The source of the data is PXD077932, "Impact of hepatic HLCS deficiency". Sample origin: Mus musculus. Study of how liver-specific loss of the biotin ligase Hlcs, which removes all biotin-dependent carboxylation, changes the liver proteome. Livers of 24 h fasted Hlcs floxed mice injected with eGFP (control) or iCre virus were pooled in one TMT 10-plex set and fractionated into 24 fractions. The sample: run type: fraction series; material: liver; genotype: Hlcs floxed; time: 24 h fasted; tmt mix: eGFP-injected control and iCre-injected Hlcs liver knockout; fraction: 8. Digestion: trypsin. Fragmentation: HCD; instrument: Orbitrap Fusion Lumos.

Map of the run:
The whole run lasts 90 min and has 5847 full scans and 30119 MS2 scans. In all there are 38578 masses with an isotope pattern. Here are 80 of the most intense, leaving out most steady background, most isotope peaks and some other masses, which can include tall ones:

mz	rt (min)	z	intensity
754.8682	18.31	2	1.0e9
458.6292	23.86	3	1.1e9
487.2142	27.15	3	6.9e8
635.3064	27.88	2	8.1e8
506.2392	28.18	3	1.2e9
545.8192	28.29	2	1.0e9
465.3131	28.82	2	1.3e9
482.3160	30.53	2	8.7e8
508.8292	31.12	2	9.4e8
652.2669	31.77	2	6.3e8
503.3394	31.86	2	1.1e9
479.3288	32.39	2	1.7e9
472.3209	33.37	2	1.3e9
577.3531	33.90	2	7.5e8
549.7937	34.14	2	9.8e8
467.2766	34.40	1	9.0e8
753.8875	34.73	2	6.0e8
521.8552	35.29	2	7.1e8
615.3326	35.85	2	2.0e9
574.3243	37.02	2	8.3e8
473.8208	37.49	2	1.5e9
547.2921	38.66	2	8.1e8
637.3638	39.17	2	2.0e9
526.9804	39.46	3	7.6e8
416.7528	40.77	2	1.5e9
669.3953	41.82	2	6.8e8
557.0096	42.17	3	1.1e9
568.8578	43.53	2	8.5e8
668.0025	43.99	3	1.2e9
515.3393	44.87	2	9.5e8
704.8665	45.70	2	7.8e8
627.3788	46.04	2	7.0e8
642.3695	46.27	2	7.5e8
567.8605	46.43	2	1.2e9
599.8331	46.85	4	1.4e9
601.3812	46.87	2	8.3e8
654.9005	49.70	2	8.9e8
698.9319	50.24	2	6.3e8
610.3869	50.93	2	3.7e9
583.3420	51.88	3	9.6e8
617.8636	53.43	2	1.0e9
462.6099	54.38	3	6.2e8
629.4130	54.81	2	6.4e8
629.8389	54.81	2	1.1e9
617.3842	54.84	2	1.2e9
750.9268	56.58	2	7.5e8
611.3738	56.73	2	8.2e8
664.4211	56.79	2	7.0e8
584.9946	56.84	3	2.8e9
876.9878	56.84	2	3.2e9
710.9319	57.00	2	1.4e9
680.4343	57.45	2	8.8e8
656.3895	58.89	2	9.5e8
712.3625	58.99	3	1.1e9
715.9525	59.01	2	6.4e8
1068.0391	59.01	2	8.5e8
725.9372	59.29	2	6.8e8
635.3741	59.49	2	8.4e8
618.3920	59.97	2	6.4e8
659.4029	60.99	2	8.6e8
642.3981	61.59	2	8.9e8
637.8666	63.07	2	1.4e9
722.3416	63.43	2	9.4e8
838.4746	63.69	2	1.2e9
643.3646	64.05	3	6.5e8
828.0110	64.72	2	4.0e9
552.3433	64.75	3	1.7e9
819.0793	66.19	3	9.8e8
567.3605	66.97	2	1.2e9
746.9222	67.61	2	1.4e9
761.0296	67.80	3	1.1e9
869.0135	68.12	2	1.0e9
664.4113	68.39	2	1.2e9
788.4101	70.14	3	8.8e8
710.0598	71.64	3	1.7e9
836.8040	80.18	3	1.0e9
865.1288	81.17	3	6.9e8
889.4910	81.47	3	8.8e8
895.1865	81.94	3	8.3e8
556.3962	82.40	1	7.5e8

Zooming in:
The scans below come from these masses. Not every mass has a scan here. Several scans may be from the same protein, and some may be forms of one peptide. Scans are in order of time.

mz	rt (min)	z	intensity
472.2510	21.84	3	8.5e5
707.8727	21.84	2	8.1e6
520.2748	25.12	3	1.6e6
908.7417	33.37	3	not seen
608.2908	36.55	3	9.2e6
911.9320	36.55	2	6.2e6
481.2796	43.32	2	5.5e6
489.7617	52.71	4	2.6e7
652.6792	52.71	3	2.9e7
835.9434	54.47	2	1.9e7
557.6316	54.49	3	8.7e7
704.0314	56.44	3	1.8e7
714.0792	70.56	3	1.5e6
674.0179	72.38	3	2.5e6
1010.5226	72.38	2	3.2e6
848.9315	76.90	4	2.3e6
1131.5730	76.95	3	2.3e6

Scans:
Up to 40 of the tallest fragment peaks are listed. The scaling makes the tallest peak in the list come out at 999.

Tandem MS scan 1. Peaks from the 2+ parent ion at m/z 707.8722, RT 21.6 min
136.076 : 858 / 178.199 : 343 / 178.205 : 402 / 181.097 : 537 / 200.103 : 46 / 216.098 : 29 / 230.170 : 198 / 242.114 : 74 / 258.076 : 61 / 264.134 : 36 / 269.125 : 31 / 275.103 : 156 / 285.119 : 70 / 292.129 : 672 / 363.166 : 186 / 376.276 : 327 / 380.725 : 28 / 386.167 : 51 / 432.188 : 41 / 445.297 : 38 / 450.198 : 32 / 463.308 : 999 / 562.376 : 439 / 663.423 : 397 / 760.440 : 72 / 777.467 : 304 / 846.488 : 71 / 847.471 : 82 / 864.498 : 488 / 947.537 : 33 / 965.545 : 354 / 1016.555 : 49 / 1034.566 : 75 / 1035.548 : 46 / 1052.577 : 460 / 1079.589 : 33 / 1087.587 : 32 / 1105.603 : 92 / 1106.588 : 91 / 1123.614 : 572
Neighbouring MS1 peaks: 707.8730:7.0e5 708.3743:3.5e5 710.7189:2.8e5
Interpreted peaks: 376.276 is y1 +K[TMT6plex]; 463.308 is y2 +S; 562.376 is y3 +V; 663.423 is y4 +T; 777.467 is y5 +N; 864.498 is y6 +S; 965.545 is y7 +T; 1052.577 is y8 +S; 1123.614 is y9 +A; 292.129 is b2 +YQ; 363.166 is b3 +A; 450.198 is b4 +S; 445.297 is y2-18; 760.440 is y5-17; 380.725 is y5-17(2+); 846.488 is y6-18; 847.471 is y6-17; 947.537 is y7-18; 1034.566 is y8-18; 1035.548 is y8-17; 1105.603 is y9-18; 1106.588 is y9-17; 275.103 is b2-17; 432.188 is b4-18; 264.134 is a2; 200.103 is int. QA; 216.098 is int. NT; 136.076 is Y immonium; 230.170 is intact tag
Suggested sequence: YQASTSNTVSK[TMT6plex]
How sure: 99%
Also possible: none found
From: Caveolae-associated protein 2 (Cavin2, Q63918)

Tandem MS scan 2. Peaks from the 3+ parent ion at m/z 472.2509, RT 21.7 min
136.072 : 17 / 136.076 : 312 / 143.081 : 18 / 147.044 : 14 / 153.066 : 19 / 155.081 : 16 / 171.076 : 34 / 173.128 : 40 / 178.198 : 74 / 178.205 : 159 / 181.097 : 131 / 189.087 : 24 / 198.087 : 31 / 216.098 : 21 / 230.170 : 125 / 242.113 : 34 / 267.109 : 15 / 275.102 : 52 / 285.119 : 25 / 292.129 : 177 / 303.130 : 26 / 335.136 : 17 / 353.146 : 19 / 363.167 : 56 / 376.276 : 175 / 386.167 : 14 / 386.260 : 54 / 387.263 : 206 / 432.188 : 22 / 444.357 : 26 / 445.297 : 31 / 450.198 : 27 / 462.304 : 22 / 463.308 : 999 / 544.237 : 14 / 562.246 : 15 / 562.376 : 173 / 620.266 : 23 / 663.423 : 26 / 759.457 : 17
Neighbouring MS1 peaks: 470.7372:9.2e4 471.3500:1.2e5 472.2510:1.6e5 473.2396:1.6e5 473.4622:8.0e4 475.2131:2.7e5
The same neutral mass as scan 1, at another charge and at about the same time. Shared peaks include scan 1's b2, b3, b4, y1, y2, y3 and y4.
Interpreted peaks: 376.276 is y1 +K[TMT6plex]; 463.308 is y2 +S; 562.376 is y3 +V; 663.423 is y4 +T; 292.129 is b2 +YQ; 363.167 is b3 +A; 450.198 is b4 +S; 445.297 is y2-18; 759.457 is y5-18; 275.102 is b2-17; 432.188 is b4-18; 620.266 is b6-18; 171.076 is int. ST-18; 189.087 is int. ST; 198.087 is int. NT-18; 216.098 is int. NT; 285.119 is int. TSN-18; 303.130 is int. TSN; 136.076 is Y immonium; 230.170 is intact tag
Suggested sequence: YQASTSNTVSK[TMT6plex]
How sure: 99%
Also possible: none found
From: Caveolae-associated protein 2 (Cavin2, Q63918)

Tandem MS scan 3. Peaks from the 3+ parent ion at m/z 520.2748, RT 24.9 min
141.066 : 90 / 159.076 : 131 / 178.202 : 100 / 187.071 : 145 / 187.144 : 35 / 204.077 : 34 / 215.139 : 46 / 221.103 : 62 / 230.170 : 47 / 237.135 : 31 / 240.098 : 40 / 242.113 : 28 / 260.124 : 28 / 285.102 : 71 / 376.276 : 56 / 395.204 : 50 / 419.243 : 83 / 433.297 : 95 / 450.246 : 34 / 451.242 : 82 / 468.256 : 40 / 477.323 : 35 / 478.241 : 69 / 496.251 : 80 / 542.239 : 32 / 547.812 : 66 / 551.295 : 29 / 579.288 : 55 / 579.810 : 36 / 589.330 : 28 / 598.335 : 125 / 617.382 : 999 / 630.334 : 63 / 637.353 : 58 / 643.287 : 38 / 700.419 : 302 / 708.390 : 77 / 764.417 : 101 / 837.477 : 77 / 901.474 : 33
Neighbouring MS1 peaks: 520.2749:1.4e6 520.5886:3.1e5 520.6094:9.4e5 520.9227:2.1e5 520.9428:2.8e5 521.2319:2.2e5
Interpreted peaks: 376.276 is y1 +K[TMT6plex]; 433.297 is y2 +G; 617.382 is y4 +PS; 764.417 is y5 +M[Oxidation]; 901.474 is y6 +H; 451.242 is y6(2+); 551.295 is y8(2+) +TV; 579.810 is y9(2+) +G; 630.334 is y10(2+) +T; 187.071 is b2 +GE; 700.419 is y5-64; 837.477 is y6-64; 419.243 is y6-64(2+); 547.812 is y9-64(2+); 598.335 is y10-64(2+); 159.076 is a2; 187.144 is int. IT-28; 215.139 is int. IT; 237.135 is int. VH; 242.113 is int. PSG; 260.124 is int. TGT; 285.102 is int. HM[Oxidation]; 395.204 is int. GTVH; 230.170 is intact tag
Suggested sequence: GEITGTVHM[Oxidation]PSGK[TMT6plex]
How sure: 99%
Also possible: none found
From: Filamin-B (Flnb, Q80X90)

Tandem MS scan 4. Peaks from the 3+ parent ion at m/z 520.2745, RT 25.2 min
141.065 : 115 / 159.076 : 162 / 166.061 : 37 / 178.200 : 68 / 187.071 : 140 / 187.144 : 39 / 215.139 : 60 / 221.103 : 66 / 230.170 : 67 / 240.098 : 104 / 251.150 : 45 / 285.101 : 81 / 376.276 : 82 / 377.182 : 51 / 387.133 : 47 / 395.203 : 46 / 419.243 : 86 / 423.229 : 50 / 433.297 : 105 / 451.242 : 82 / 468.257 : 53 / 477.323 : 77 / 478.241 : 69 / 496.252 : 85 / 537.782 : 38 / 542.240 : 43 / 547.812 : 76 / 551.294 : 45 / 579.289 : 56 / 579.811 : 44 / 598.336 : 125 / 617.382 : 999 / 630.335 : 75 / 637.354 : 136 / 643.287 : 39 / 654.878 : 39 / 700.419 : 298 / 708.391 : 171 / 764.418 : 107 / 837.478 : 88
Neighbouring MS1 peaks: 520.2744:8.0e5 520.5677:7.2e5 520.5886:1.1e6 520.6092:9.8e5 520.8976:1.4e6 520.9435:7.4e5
The same precursor as scan 3 and at about the same time. The peaks in common include that scan's y1, y2, y4, y5, y6(2+), y8(2+), y9(2+) and y10(2+).
Interpreted peaks: 376.276 is y1 +K[TMT6plex]; 433.297 is y2 +G; 617.382 is y4 +PS; 764.418 is y5 +M[Oxidation]; 451.242 is y6(2+) +H; 551.294 is y8(2+) +TV; 579.811 is y9(2+) +G; 630.335 is y10(2+) +T; 187.071 is b2 +GE; 700.419 is y5-64; 837.478 is y6-64; 419.243 is y6-64(2+); 547.812 is y9-64(2+); 598.336 is y10-64(2+); 159.076 is a2; 187.144 is int. IT-28; 215.139 is int. IT; 285.101 is int. HM[Oxidation]; 395.203 is int. GTVH; 230.170 is intact tag
Suggested sequence: GEITGTVHM[Oxidation]PSGK[TMT6plex]
How sure: 99%
Also possible: none found
From: Filamin-B (Flnb, Q80X90)

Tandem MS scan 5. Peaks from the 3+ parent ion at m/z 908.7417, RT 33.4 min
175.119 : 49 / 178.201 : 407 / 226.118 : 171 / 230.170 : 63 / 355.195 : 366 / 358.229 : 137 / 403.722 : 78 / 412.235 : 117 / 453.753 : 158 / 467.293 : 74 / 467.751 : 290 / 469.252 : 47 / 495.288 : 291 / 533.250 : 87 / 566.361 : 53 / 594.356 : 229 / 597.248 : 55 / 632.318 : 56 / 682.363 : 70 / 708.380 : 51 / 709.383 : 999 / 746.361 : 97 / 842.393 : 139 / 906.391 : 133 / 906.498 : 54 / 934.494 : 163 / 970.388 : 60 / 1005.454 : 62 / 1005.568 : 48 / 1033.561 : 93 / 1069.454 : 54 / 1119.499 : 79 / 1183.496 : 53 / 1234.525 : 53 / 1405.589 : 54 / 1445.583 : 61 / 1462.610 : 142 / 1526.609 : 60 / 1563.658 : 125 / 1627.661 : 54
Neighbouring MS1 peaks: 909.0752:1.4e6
Interpreted peaks: 175.119 is y1 +R; 597.248 is y4 +M[Oxidation]M[Oxidation]Q; 970.388 is y7 +C[Carbamidomethyl]NV; 358.229 is b1 +[TMT6plex]-Q; 495.288 is b2 +H; 594.356 is b3 +V; 709.383 is b4 +D; 355.195 is b4(2+); 403.722 is b5(2+) +P; 934.494 is b6 +Q; 467.751 is b6(2+); 1033.561 is b7 +V; 533.250 is y4-64; 632.318 is y5-64; 746.361 is y6-64; 906.391 is y7-64; 1069.454 is y8-64; 1183.496 is y9-64; 1526.609 is y13-64; 1627.661 is y14-64; 467.293 is a2; 566.361 is a3; 906.498 is a6; 1005.568 is a7; 226.118 is int. PQ; 230.170 is intact tag
Suggested sequence: [TMT6plex]-QHVDPQVTGGNDNYC[Carbamidomethyl]NVM[Oxidation]M[Oxidation]QR
How sure: 99%
Also possible: none found
From: Ribonuclease 4 (Rnase4, Q8C7E4)

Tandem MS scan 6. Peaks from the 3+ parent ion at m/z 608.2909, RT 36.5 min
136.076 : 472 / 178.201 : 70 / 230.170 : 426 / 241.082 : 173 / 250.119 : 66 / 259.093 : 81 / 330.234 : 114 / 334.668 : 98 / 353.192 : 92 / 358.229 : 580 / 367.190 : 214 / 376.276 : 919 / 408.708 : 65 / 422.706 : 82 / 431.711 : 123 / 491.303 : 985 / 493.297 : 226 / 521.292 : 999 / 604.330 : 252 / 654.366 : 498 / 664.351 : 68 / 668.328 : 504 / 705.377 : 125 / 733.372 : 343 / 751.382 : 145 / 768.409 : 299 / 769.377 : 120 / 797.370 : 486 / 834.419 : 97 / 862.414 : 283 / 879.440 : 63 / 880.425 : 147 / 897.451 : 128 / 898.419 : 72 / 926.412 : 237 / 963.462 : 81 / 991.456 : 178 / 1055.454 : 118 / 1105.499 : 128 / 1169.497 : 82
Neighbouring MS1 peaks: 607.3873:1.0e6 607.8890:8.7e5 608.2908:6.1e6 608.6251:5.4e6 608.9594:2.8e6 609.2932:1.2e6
Interpreted peaks: 376.276 is y1 +K[TMT6plex]; 491.303 is y2 +D; 654.366 is y3 +Y; 768.409 is y4 +N; 897.451 is y5 +E; 358.229 is b1 +[TMT6plex]-Q; 521.292 is b2 +Y; 668.328 is b3 +M[Oxidation]; 797.370 is b4 +E; 926.412 is b5 +E; 1055.454 is b6 +E; 1169.497 is b7 +N; 751.382 is y4-17; 879.440 is y5-18; 880.425 is y5-17; 604.330 is b3-64; 733.372 is b4-64; 862.414 is b5-64; 991.456 is b6-64; 1105.499 is b7-64; 330.234 is a1; 493.297 is a2; 769.377 is a4; 898.419 is a5; 241.082 is int. EE-18; 259.093 is int. EE; 136.076 is Y immonium; 230.170 is intact tag
Suggested sequence: [TMT6plex]-QYM[Oxidation]EEENYDK[TMT6plex]
How sure: 99%
Also possible: none found
From: Mitochondrial import receptor subunit TOM70 (Tomm70, Q9CZW5)

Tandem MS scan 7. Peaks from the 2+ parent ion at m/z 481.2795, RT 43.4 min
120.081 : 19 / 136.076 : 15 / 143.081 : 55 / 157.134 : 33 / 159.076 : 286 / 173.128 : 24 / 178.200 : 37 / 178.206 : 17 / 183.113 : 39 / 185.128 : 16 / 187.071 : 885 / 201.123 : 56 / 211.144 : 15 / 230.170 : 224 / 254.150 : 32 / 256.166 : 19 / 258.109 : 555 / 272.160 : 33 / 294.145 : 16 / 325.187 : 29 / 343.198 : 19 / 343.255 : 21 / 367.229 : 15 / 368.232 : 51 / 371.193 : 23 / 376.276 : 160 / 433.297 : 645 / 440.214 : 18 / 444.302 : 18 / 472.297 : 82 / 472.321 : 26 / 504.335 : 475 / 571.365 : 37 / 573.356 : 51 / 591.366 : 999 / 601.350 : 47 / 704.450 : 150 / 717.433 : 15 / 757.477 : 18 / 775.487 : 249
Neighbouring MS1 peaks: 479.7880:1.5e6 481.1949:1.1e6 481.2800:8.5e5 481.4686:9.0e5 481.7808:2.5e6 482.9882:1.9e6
Interpreted peaks: 376.276 is y1 +K[TMT6plex]; 591.366 is y3 +QS; 704.450 is y4 +I; 775.487 is y5 +A; 187.071 is b2 +AD; 258.109 is b3 +A; 371.193 is b4 +I; 573.356 is y3-18; 757.477 is y5-18; 159.076 is a2; 343.198 is a4; 157.134 is int. AI-28; 185.128 is int. AI; 230.170 is intact tag
Suggested sequence: ADAIQSK[TMT6plex]
How sure: 75%
Also possible: ADAISQK[TMT6plex] 10%
The order of two neighbouring residues is in doubt.
From: Spectrin beta chain, erythrocytic (Sptb, P15508), if the peptide is right

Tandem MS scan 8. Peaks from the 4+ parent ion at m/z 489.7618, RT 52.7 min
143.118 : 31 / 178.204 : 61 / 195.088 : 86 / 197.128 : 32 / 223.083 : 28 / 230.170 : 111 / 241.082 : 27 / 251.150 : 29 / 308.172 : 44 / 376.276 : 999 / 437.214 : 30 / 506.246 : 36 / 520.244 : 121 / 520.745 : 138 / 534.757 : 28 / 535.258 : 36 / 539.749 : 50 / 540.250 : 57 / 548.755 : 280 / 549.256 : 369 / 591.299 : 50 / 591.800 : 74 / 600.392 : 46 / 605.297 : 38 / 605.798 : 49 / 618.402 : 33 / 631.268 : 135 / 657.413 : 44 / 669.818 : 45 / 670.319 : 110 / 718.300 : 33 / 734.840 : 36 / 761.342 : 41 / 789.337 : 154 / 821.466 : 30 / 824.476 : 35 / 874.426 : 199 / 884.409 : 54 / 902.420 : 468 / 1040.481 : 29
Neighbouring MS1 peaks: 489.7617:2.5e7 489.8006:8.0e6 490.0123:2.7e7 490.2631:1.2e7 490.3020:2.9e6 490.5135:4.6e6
Interpreted peaks: 376.276 is y1 +K[TMT6plex]; 618.402 is y3 +EL; 631.268 is b5; 718.300 is b6 +S; 789.337 is b7 +A; 902.420 is b8 +L; 520.244 is b9(2+) +H; 548.755 is b10(2+) +G; 605.297 is b11(2+) +I; 669.818 is b12(2+) +E; 600.392 is y3-18; 884.409 is b8-18; 539.749 is b10-18(2+); 761.342 is a7; 874.426 is a8; 195.088 is int. HG; 251.150 is int. LH; 308.172 is int. LHG; 437.214 is int. HGIE; 230.170 is intact tag; 520.745 is b9(2+) 13C; 540.250 is b10-18(2+) 13C; 549.256 is b10(2+) 13C; 605.798 is b11(2+) 13C
Suggested sequence: ERTEDSALHGIEELK[TMT6plex]
How sure: 99%
Also possible: none found
From: Glucokinase regulatory protein (Gckr, Q91X44)

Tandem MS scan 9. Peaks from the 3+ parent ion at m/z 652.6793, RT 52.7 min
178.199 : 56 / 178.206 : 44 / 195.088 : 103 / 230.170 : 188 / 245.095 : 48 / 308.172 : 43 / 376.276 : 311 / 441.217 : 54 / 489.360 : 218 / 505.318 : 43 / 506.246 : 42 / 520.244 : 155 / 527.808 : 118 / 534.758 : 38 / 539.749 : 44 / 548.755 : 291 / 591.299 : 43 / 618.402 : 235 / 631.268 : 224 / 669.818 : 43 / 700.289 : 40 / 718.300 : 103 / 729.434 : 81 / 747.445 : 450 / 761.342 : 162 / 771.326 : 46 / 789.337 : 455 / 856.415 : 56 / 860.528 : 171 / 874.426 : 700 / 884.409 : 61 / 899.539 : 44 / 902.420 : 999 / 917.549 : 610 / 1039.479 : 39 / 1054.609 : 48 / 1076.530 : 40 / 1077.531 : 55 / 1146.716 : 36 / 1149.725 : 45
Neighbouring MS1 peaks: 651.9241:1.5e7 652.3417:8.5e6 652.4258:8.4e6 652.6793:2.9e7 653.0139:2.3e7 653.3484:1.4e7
Same neutral mass as scan 8, in a different charge state and at about the same time. The peaks in common include that scan's b6, b7, b8, b9(2+), b10(2+), b12(2+), y1 and y3.
Interpreted peaks: 376.276 is y1 +K[TMT6plex]; 489.360 is y2 +L; 618.402 is y3 +E; 747.445 is y4 +E; 860.528 is y5 +I; 917.549 is y6 +G; 1054.609 is y7 +H; 527.808 is y7(2+); 631.268 is b5; 718.300 is b6 +S; 789.337 is b7 +A; 902.420 is b8 +L; 1039.479 is b9 +H; 520.244 is b9(2+); 548.755 is b10(2+) +G; 669.818 is b12(2+) +IE; 729.434 is y4-18; 899.539 is y6-18; 700.289 is b6-18; 771.326 is b7-18; 884.409 is b8-18; 539.749 is b10-18(2+); 761.342 is a7; 874.426 is a8; 195.088 is int. HG; 308.172 is int. LHG; 230.170 is intact tag
Suggested sequence: ERTEDSALHGIEELK[TMT6plex]
How sure: 99%
Also possible: none found
From: Glucokinase regulatory protein (Gckr, Q91X44)

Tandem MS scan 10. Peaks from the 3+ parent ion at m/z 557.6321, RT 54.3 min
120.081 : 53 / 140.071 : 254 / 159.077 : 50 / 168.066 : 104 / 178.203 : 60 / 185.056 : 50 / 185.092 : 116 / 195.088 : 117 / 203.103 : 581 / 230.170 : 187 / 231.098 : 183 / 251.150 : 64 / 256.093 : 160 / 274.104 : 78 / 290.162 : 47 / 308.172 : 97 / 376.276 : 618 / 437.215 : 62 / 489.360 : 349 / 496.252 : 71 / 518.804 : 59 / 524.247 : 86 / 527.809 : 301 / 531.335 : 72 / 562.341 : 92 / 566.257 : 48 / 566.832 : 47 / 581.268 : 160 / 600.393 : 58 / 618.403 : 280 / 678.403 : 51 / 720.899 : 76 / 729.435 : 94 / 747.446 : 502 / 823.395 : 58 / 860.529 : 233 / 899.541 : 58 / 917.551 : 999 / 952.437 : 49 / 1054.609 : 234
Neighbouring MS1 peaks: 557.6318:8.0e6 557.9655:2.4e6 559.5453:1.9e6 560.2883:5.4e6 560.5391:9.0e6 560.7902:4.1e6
Against scan 9, this peptide measures about 285.14 Da lighter. Recurring here: scan 9's y1, y2, y3, y4, y5, y6, y7 and y7(2+).
Interpreted peaks: 376.276 is y1 +K[TMT6plex]; 489.360 is y2 +L; 618.403 is y3 +E; 747.446 is y4 +E; 860.529 is y5 +I; 917.551 is y6 +G; 1054.609 is y7 +H; 527.809 is y7(2+); 720.899 is y11(2+); 231.098 is b2 +TE; 600.393 is y3-18; 729.435 is y4-18; 899.541 is y6-18; 518.804 is y7-18(2+); 203.103 is a2; 159.077 is int. SA; 195.088 is int. HG; 251.150 is int. LH; 256.093 is int. DSA-18; 274.104 is int. DSA; 308.172 is int. LHG; 437.215 is int. HGIE; 230.170 is intact tag
Suggested sequence: TEDSALHGIEELK[TMT6plex]
How sure: 99%
Also possible: none found
From: Glucokinase regulatory protein (Gckr, Q91X44)

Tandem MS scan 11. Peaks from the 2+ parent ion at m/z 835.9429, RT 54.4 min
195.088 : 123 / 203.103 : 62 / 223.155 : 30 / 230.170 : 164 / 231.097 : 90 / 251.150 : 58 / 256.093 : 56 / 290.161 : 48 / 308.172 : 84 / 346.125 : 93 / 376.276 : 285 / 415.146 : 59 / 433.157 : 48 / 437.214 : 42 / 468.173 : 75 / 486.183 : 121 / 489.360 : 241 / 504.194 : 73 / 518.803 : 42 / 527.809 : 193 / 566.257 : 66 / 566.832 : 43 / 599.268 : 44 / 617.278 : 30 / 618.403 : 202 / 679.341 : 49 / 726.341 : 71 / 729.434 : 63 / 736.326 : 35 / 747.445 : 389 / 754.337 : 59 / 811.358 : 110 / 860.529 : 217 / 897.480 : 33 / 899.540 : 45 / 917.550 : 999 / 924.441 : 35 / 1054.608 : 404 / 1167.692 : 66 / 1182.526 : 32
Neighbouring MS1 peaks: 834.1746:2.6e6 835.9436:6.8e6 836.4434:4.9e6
Same neutral mass as scan 10, in a different charge state and at about the same time. Recurring here: scan 10's y1, y2, y3, y4, y5, y6, y7 and y7(2+).
Interpreted peaks: 376.276 is y1 +K[TMT6plex]; 489.360 is y2 +L; 618.403 is y3 +E; 747.445 is y4 +E; 860.529 is y5 +I; 917.550 is y6 +G; 1054.608 is y7 +H; 527.809 is y7(2+); 1167.692 is y8 +L; 231.097 is b2 +TE; 346.125 is b3 +D; 433.157 is b4 +S; 504.194 is b5 +A; 617.278 is b6 +L; 754.337 is b7 +H; 811.358 is b8 +G; 924.441 is b9 +I; 1182.526 is b11 +EE; 729.434 is y4-18; 899.540 is y6-18; 518.803 is y7-18(2+); 415.146 is b4-18; 486.183 is b5-18; 599.268 is b6-18; 736.326 is b7-18; 203.103 is a2; 726.341 is a7; 195.088 is int. HG; 223.155 is int. LH-28; 251.150 is int. LH; 308.172 is int. LHG; 437.214 is int. HGIE; 230.170 is intact tag
Suggested sequence: TEDSALHGIEELK[TMT6plex]
How sure: 99%
Also possible: none found
From: Glucokinase regulatory protein (Gckr, Q91X44)

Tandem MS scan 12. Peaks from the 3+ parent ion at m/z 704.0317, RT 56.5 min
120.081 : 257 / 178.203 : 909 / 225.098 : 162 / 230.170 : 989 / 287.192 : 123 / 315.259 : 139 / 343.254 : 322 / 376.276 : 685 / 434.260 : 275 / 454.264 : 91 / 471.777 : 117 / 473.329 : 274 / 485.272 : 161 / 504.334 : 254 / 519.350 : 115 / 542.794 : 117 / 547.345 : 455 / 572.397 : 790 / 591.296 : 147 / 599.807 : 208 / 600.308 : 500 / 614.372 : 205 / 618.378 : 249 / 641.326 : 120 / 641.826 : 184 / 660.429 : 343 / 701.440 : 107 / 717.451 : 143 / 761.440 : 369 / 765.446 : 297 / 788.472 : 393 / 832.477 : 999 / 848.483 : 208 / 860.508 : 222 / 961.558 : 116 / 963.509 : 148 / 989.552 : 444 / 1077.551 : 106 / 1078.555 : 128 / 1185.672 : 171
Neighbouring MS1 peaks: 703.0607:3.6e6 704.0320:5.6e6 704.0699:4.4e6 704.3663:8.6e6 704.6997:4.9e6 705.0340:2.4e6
Interpreted peaks: 376.276 is y1 +K[TMT6plex]; 504.334 is y2 +Q; 618.378 is y3 +N; 765.446 is y4 +F; 287.192 is b1 +[TMT6plex]-G; 434.260 is b2 +F; 547.345 is b3 +L; 660.429 is b4 +I; 717.451 is b5 +G; 832.477 is b6 +D; 485.272 is b7(2+) +H; 599.807 is b9(2+) +ND; 848.483 is y5-64; 963.509 is y6-64; 1077.551 is y7-64; 591.296 is b9-17(2+); 519.350 is a3; 120.081 is F immonium; 230.170 is intact tag; 1078.555 is y7-64 13C
Suggested sequence: [TMT6plex]-GFLIGDHNDM[Oxidation]FNQK[TMT6plex]
How sure: 99%
Also possible: none found
From: Glucokinase regulatory protein (Gckr, Q91X44)

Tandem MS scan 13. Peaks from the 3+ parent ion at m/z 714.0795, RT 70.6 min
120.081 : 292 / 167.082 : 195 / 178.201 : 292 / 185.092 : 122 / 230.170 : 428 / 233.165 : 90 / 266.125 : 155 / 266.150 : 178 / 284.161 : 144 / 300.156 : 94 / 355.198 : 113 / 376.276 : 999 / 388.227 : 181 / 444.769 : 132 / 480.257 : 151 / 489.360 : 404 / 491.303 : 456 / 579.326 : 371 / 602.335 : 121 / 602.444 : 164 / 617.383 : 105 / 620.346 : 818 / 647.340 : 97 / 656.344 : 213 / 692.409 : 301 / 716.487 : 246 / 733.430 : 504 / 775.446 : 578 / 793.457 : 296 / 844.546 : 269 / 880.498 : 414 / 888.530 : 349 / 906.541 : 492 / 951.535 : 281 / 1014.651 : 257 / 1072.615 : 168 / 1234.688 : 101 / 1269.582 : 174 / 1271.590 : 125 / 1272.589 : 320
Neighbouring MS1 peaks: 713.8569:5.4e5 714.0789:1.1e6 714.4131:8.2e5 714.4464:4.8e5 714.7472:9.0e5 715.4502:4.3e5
Interpreted peaks: 376.276 is y1 +K[TMT6plex]; 491.303 is y2 +D; 620.346 is y3 +E; 733.430 is y4 +L; 880.498 is y5 +F; 951.535 is y6 +A; 1234.688 is y9 +PSV; 266.125 is b2 +HQ; 480.257 is b4 +TL; 579.326 is b5 +V; 692.409 is b6 +L; 793.457 is b7 +T; 906.541 is b8 +L; 602.335 is y3-18; 775.446 is b7-18; 388.227 is b7-18(2+); 888.530 is b8-18; 444.769 is b8-18(2+); 1072.615 is b10-18; 167.082 is int. PS-18; 185.092 is int. PS; 266.150 is int. PSV-18; 284.161 is int. PSV; 355.198 is int. PSVA; 120.081 is F immonium; 230.170 is intact tag
Suggested sequence: HQTLVLTLPSVAFLEDK[TMT6plex]
How sure: 99%
Also possible: none found
From: Large ribosomal subunit protein uL4m (Mrpl4, Q9DCU6)

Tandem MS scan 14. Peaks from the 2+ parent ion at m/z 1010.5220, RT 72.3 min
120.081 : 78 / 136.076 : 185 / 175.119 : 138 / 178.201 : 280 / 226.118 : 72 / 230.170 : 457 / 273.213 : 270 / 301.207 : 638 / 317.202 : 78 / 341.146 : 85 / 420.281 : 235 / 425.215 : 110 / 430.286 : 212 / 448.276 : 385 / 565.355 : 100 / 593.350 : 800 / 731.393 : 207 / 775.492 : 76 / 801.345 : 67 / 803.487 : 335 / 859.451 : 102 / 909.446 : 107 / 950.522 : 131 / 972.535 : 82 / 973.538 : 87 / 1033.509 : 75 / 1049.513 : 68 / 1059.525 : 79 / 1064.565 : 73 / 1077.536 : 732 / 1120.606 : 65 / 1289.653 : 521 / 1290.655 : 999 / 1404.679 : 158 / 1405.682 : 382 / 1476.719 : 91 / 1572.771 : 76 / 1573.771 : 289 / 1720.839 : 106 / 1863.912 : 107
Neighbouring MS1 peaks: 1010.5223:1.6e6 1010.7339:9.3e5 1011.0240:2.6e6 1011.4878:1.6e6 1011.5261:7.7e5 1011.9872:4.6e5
Interpreted peaks: 175.119 is y1 +R; 425.215 is y3 +YS; 1289.653 is y11; 1404.679 is y12 +N[Deamidated]; 1572.771 is y14 +PA; 301.207 is b1 +[TMT6plex]-A; 448.276 is b2 +F; 731.393 is b5 +PAN[Deamidated]; 859.451 is b7 +GA; 972.535 is b8 +L; 273.213 is a1; 420.281 is a2; 341.146 is int. PAN[Deamidated]G; 120.081 is F immonium; 136.076 is Y immonium; 230.170 is intact tag; 973.538 is b8 13C
Suggested sequence: [TMT6plex]-AFPAN[Deamidated]GALFLAYEYSR
How sure: 99%
Also possible: none found
From: Mitochondrial ornithine transporter 1 (Slc25a15, Q9WVD5)

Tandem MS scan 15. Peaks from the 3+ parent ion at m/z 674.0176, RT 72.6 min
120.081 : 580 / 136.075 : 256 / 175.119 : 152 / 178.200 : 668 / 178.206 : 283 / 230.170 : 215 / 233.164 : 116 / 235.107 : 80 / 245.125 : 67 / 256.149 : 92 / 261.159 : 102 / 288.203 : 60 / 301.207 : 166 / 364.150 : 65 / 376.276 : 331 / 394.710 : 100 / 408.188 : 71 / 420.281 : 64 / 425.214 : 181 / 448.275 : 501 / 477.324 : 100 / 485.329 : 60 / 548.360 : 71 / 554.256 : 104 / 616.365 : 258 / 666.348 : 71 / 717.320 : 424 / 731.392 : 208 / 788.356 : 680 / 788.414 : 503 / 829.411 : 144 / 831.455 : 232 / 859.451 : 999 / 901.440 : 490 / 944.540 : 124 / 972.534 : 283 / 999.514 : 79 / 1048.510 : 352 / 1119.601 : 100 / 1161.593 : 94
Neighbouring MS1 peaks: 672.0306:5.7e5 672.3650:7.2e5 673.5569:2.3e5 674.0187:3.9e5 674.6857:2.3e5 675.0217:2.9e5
The same neutral mass as scan 14, in a different charge state and at about the same time. Recurring here: scan 14's b1, b2, b5, b7, b8, y1 and y3.
Interpreted peaks: 175.119 is y1 +R; 425.214 is y3 +YS; 554.256 is y4 +E; 717.320 is y5 +Y; 788.356 is y6 +A; 901.440 is y7 +L; 1048.510 is y8 +F; 1161.593 is y9 +L; 301.207 is b1 +[TMT6plex]-A; 448.275 is b2 +F; 616.365 is b4 +PA; 731.392 is b5 +N[Deamidated]; 788.414 is b6 +G; 859.451 is b7 +A; 972.534 is b8 +L; 1119.601 is b9 +F; 245.125 is y2-17; 408.188 is y3-17; 420.281 is a2; 831.455 is a7; 944.540 is a8; 233.164 is int. LF-28; 235.107 is int. AY; 261.159 is int. LF; 364.150 is int. AYE; 120.081 is F immonium; 136.075 is Y immonium; 230.170 is intact tag
Suggested sequence: [TMT6plex]-AFPAN[Deamidated]GALFLAYEYSR
How sure: 99%
Also possible: none found
From: Mitochondrial ornithine transporter 1 (Slc25a15, Q9WVD5)

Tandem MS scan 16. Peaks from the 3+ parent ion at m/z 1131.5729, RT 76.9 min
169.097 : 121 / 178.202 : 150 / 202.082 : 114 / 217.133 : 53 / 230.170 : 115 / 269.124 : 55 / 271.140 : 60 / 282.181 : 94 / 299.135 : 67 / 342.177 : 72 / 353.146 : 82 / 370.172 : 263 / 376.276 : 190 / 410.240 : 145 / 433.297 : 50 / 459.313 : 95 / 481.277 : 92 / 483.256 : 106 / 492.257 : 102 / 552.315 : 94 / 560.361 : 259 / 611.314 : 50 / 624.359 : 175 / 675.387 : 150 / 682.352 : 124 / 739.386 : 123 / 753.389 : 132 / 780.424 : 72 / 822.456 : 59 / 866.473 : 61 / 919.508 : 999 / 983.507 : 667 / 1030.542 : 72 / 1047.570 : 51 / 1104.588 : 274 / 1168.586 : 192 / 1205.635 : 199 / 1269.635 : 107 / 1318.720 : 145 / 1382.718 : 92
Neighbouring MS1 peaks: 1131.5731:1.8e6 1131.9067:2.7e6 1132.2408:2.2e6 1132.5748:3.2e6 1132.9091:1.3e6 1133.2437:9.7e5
Interpreted peaks: 376.276 is y1 +K[TMT6plex]; 624.359 is y3 +TM[Oxidation]; 739.386 is y4 +D; 983.507 is y6 +PF; 492.257 is y6(2+); 1168.586 is y8 +GQ; 1269.635 is y9 +T; 1382.718 is y10 +L; 202.082 is b2 +SN; 299.135 is b3 +P; 370.172 is b4 +A; 483.256 is b5 +I; 611.314 is b6 +Q; 682.352 is b7 +A; 753.389 is b8 +A; 866.473 is b9 +I; 459.313 is y2-64; 560.361 is y3-64; 675.387 is y4-64; 822.456 is y5-64; 919.508 is y6-64; 1047.570 is y7-64; 1104.588 is y8-64; 1205.635 is y9-64; 1318.720 is y10-64; 353.146 is b4-17; 271.140 is a3; 342.177 is a4; 169.097 is int. PA; 282.181 is int. PAI; 410.240 is int. PAIQ; 481.277 is int. PAIQA; 552.315 is int. PAIQAA; 230.170 is intact tag
Suggested sequence: SNPAIQAAIDLTAGAAGGTAC[Carbamidomethyl]VLTGQPFDTM[Oxidation]K[TMT6plex]
How sure: 90%
Also possible: none found
From: Mitochondrial ornithine transporter 1 (Slc25a15, Q9WVD5)

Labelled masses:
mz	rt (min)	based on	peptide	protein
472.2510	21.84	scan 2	YQASTSNTVSK[TMT6plex]	Cavin2
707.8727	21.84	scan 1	YQASTSNTVSK[TMT6plex]	Cavin2
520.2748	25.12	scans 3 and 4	GEITGTVHM[Oxidation]PSGK[TMT6plex]	Flnb
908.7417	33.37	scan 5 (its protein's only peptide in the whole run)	[TMT6plex]-QHVDPQVTGGNDNYC[Carbamidomethyl]NVM[Oxidation]M[Oxidation]QR	Rnase4 (rests on one peptide)
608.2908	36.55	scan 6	[TMT6plex]-QYM[Oxidation]EEENYDK[TMT6plex]	Tomm70
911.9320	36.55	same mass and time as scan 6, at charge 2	[TMT6plex]-QYM[Oxidation]EEENYDK[TMT6plex]	Tomm70
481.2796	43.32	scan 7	ADAIQSK[TMT6plex] (uncertain)	Sptb, if the peptide is right
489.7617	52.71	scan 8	ERTEDSALHGIEELK[TMT6plex]	Gckr
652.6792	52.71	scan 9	ERTEDSALHGIEELK[TMT6plex]	Gckr
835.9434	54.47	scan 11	TEDSALHGIEELK[TMT6plex]	Gckr
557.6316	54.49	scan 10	TEDSALHGIEELK[TMT6plex]	Gckr
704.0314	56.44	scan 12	[TMT6plex]-GFLIGDHNDM[Oxidation]FNQK[TMT6plex]	Gckr
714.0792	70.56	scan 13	HQTLVLTLPSVAFLEDK[TMT6plex]	Mrpl4
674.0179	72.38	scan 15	[TMT6plex]-AFPAN[Deamidated]GALFLAYEYSR	Slc25a15
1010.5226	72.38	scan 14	[TMT6plex]-AFPAN[Deamidated]GALFLAYEYSR	Slc25a15
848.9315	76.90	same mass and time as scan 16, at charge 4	SNPAIQAAIDLTAGAAGGTAC[Carbamidomethyl]VLTGQPFDTM[Oxidation]K[TMT6plex]	Slc25a15
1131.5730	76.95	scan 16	SNPAIQAAIDLTAGAAGGTAC[Carbamidomethyl]VLTGQPFDTM[Oxidation]K[TMT6plex]	Slc25a15

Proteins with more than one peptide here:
- Scans 8, 9, 10, 11 and 12: 3 peptides of Glucokinase regulatory protein (Gckr, Q91X44). These scans cover residues 150-164 and 362-375 of its 623 residues.
- Scans 14, 15 and 16: 2 peptides of Mitochondrial ornithine transporter 1 (Slc25a15, Q9WVD5). These scans cover residues 3-34 and 276-291 of its 301 residues.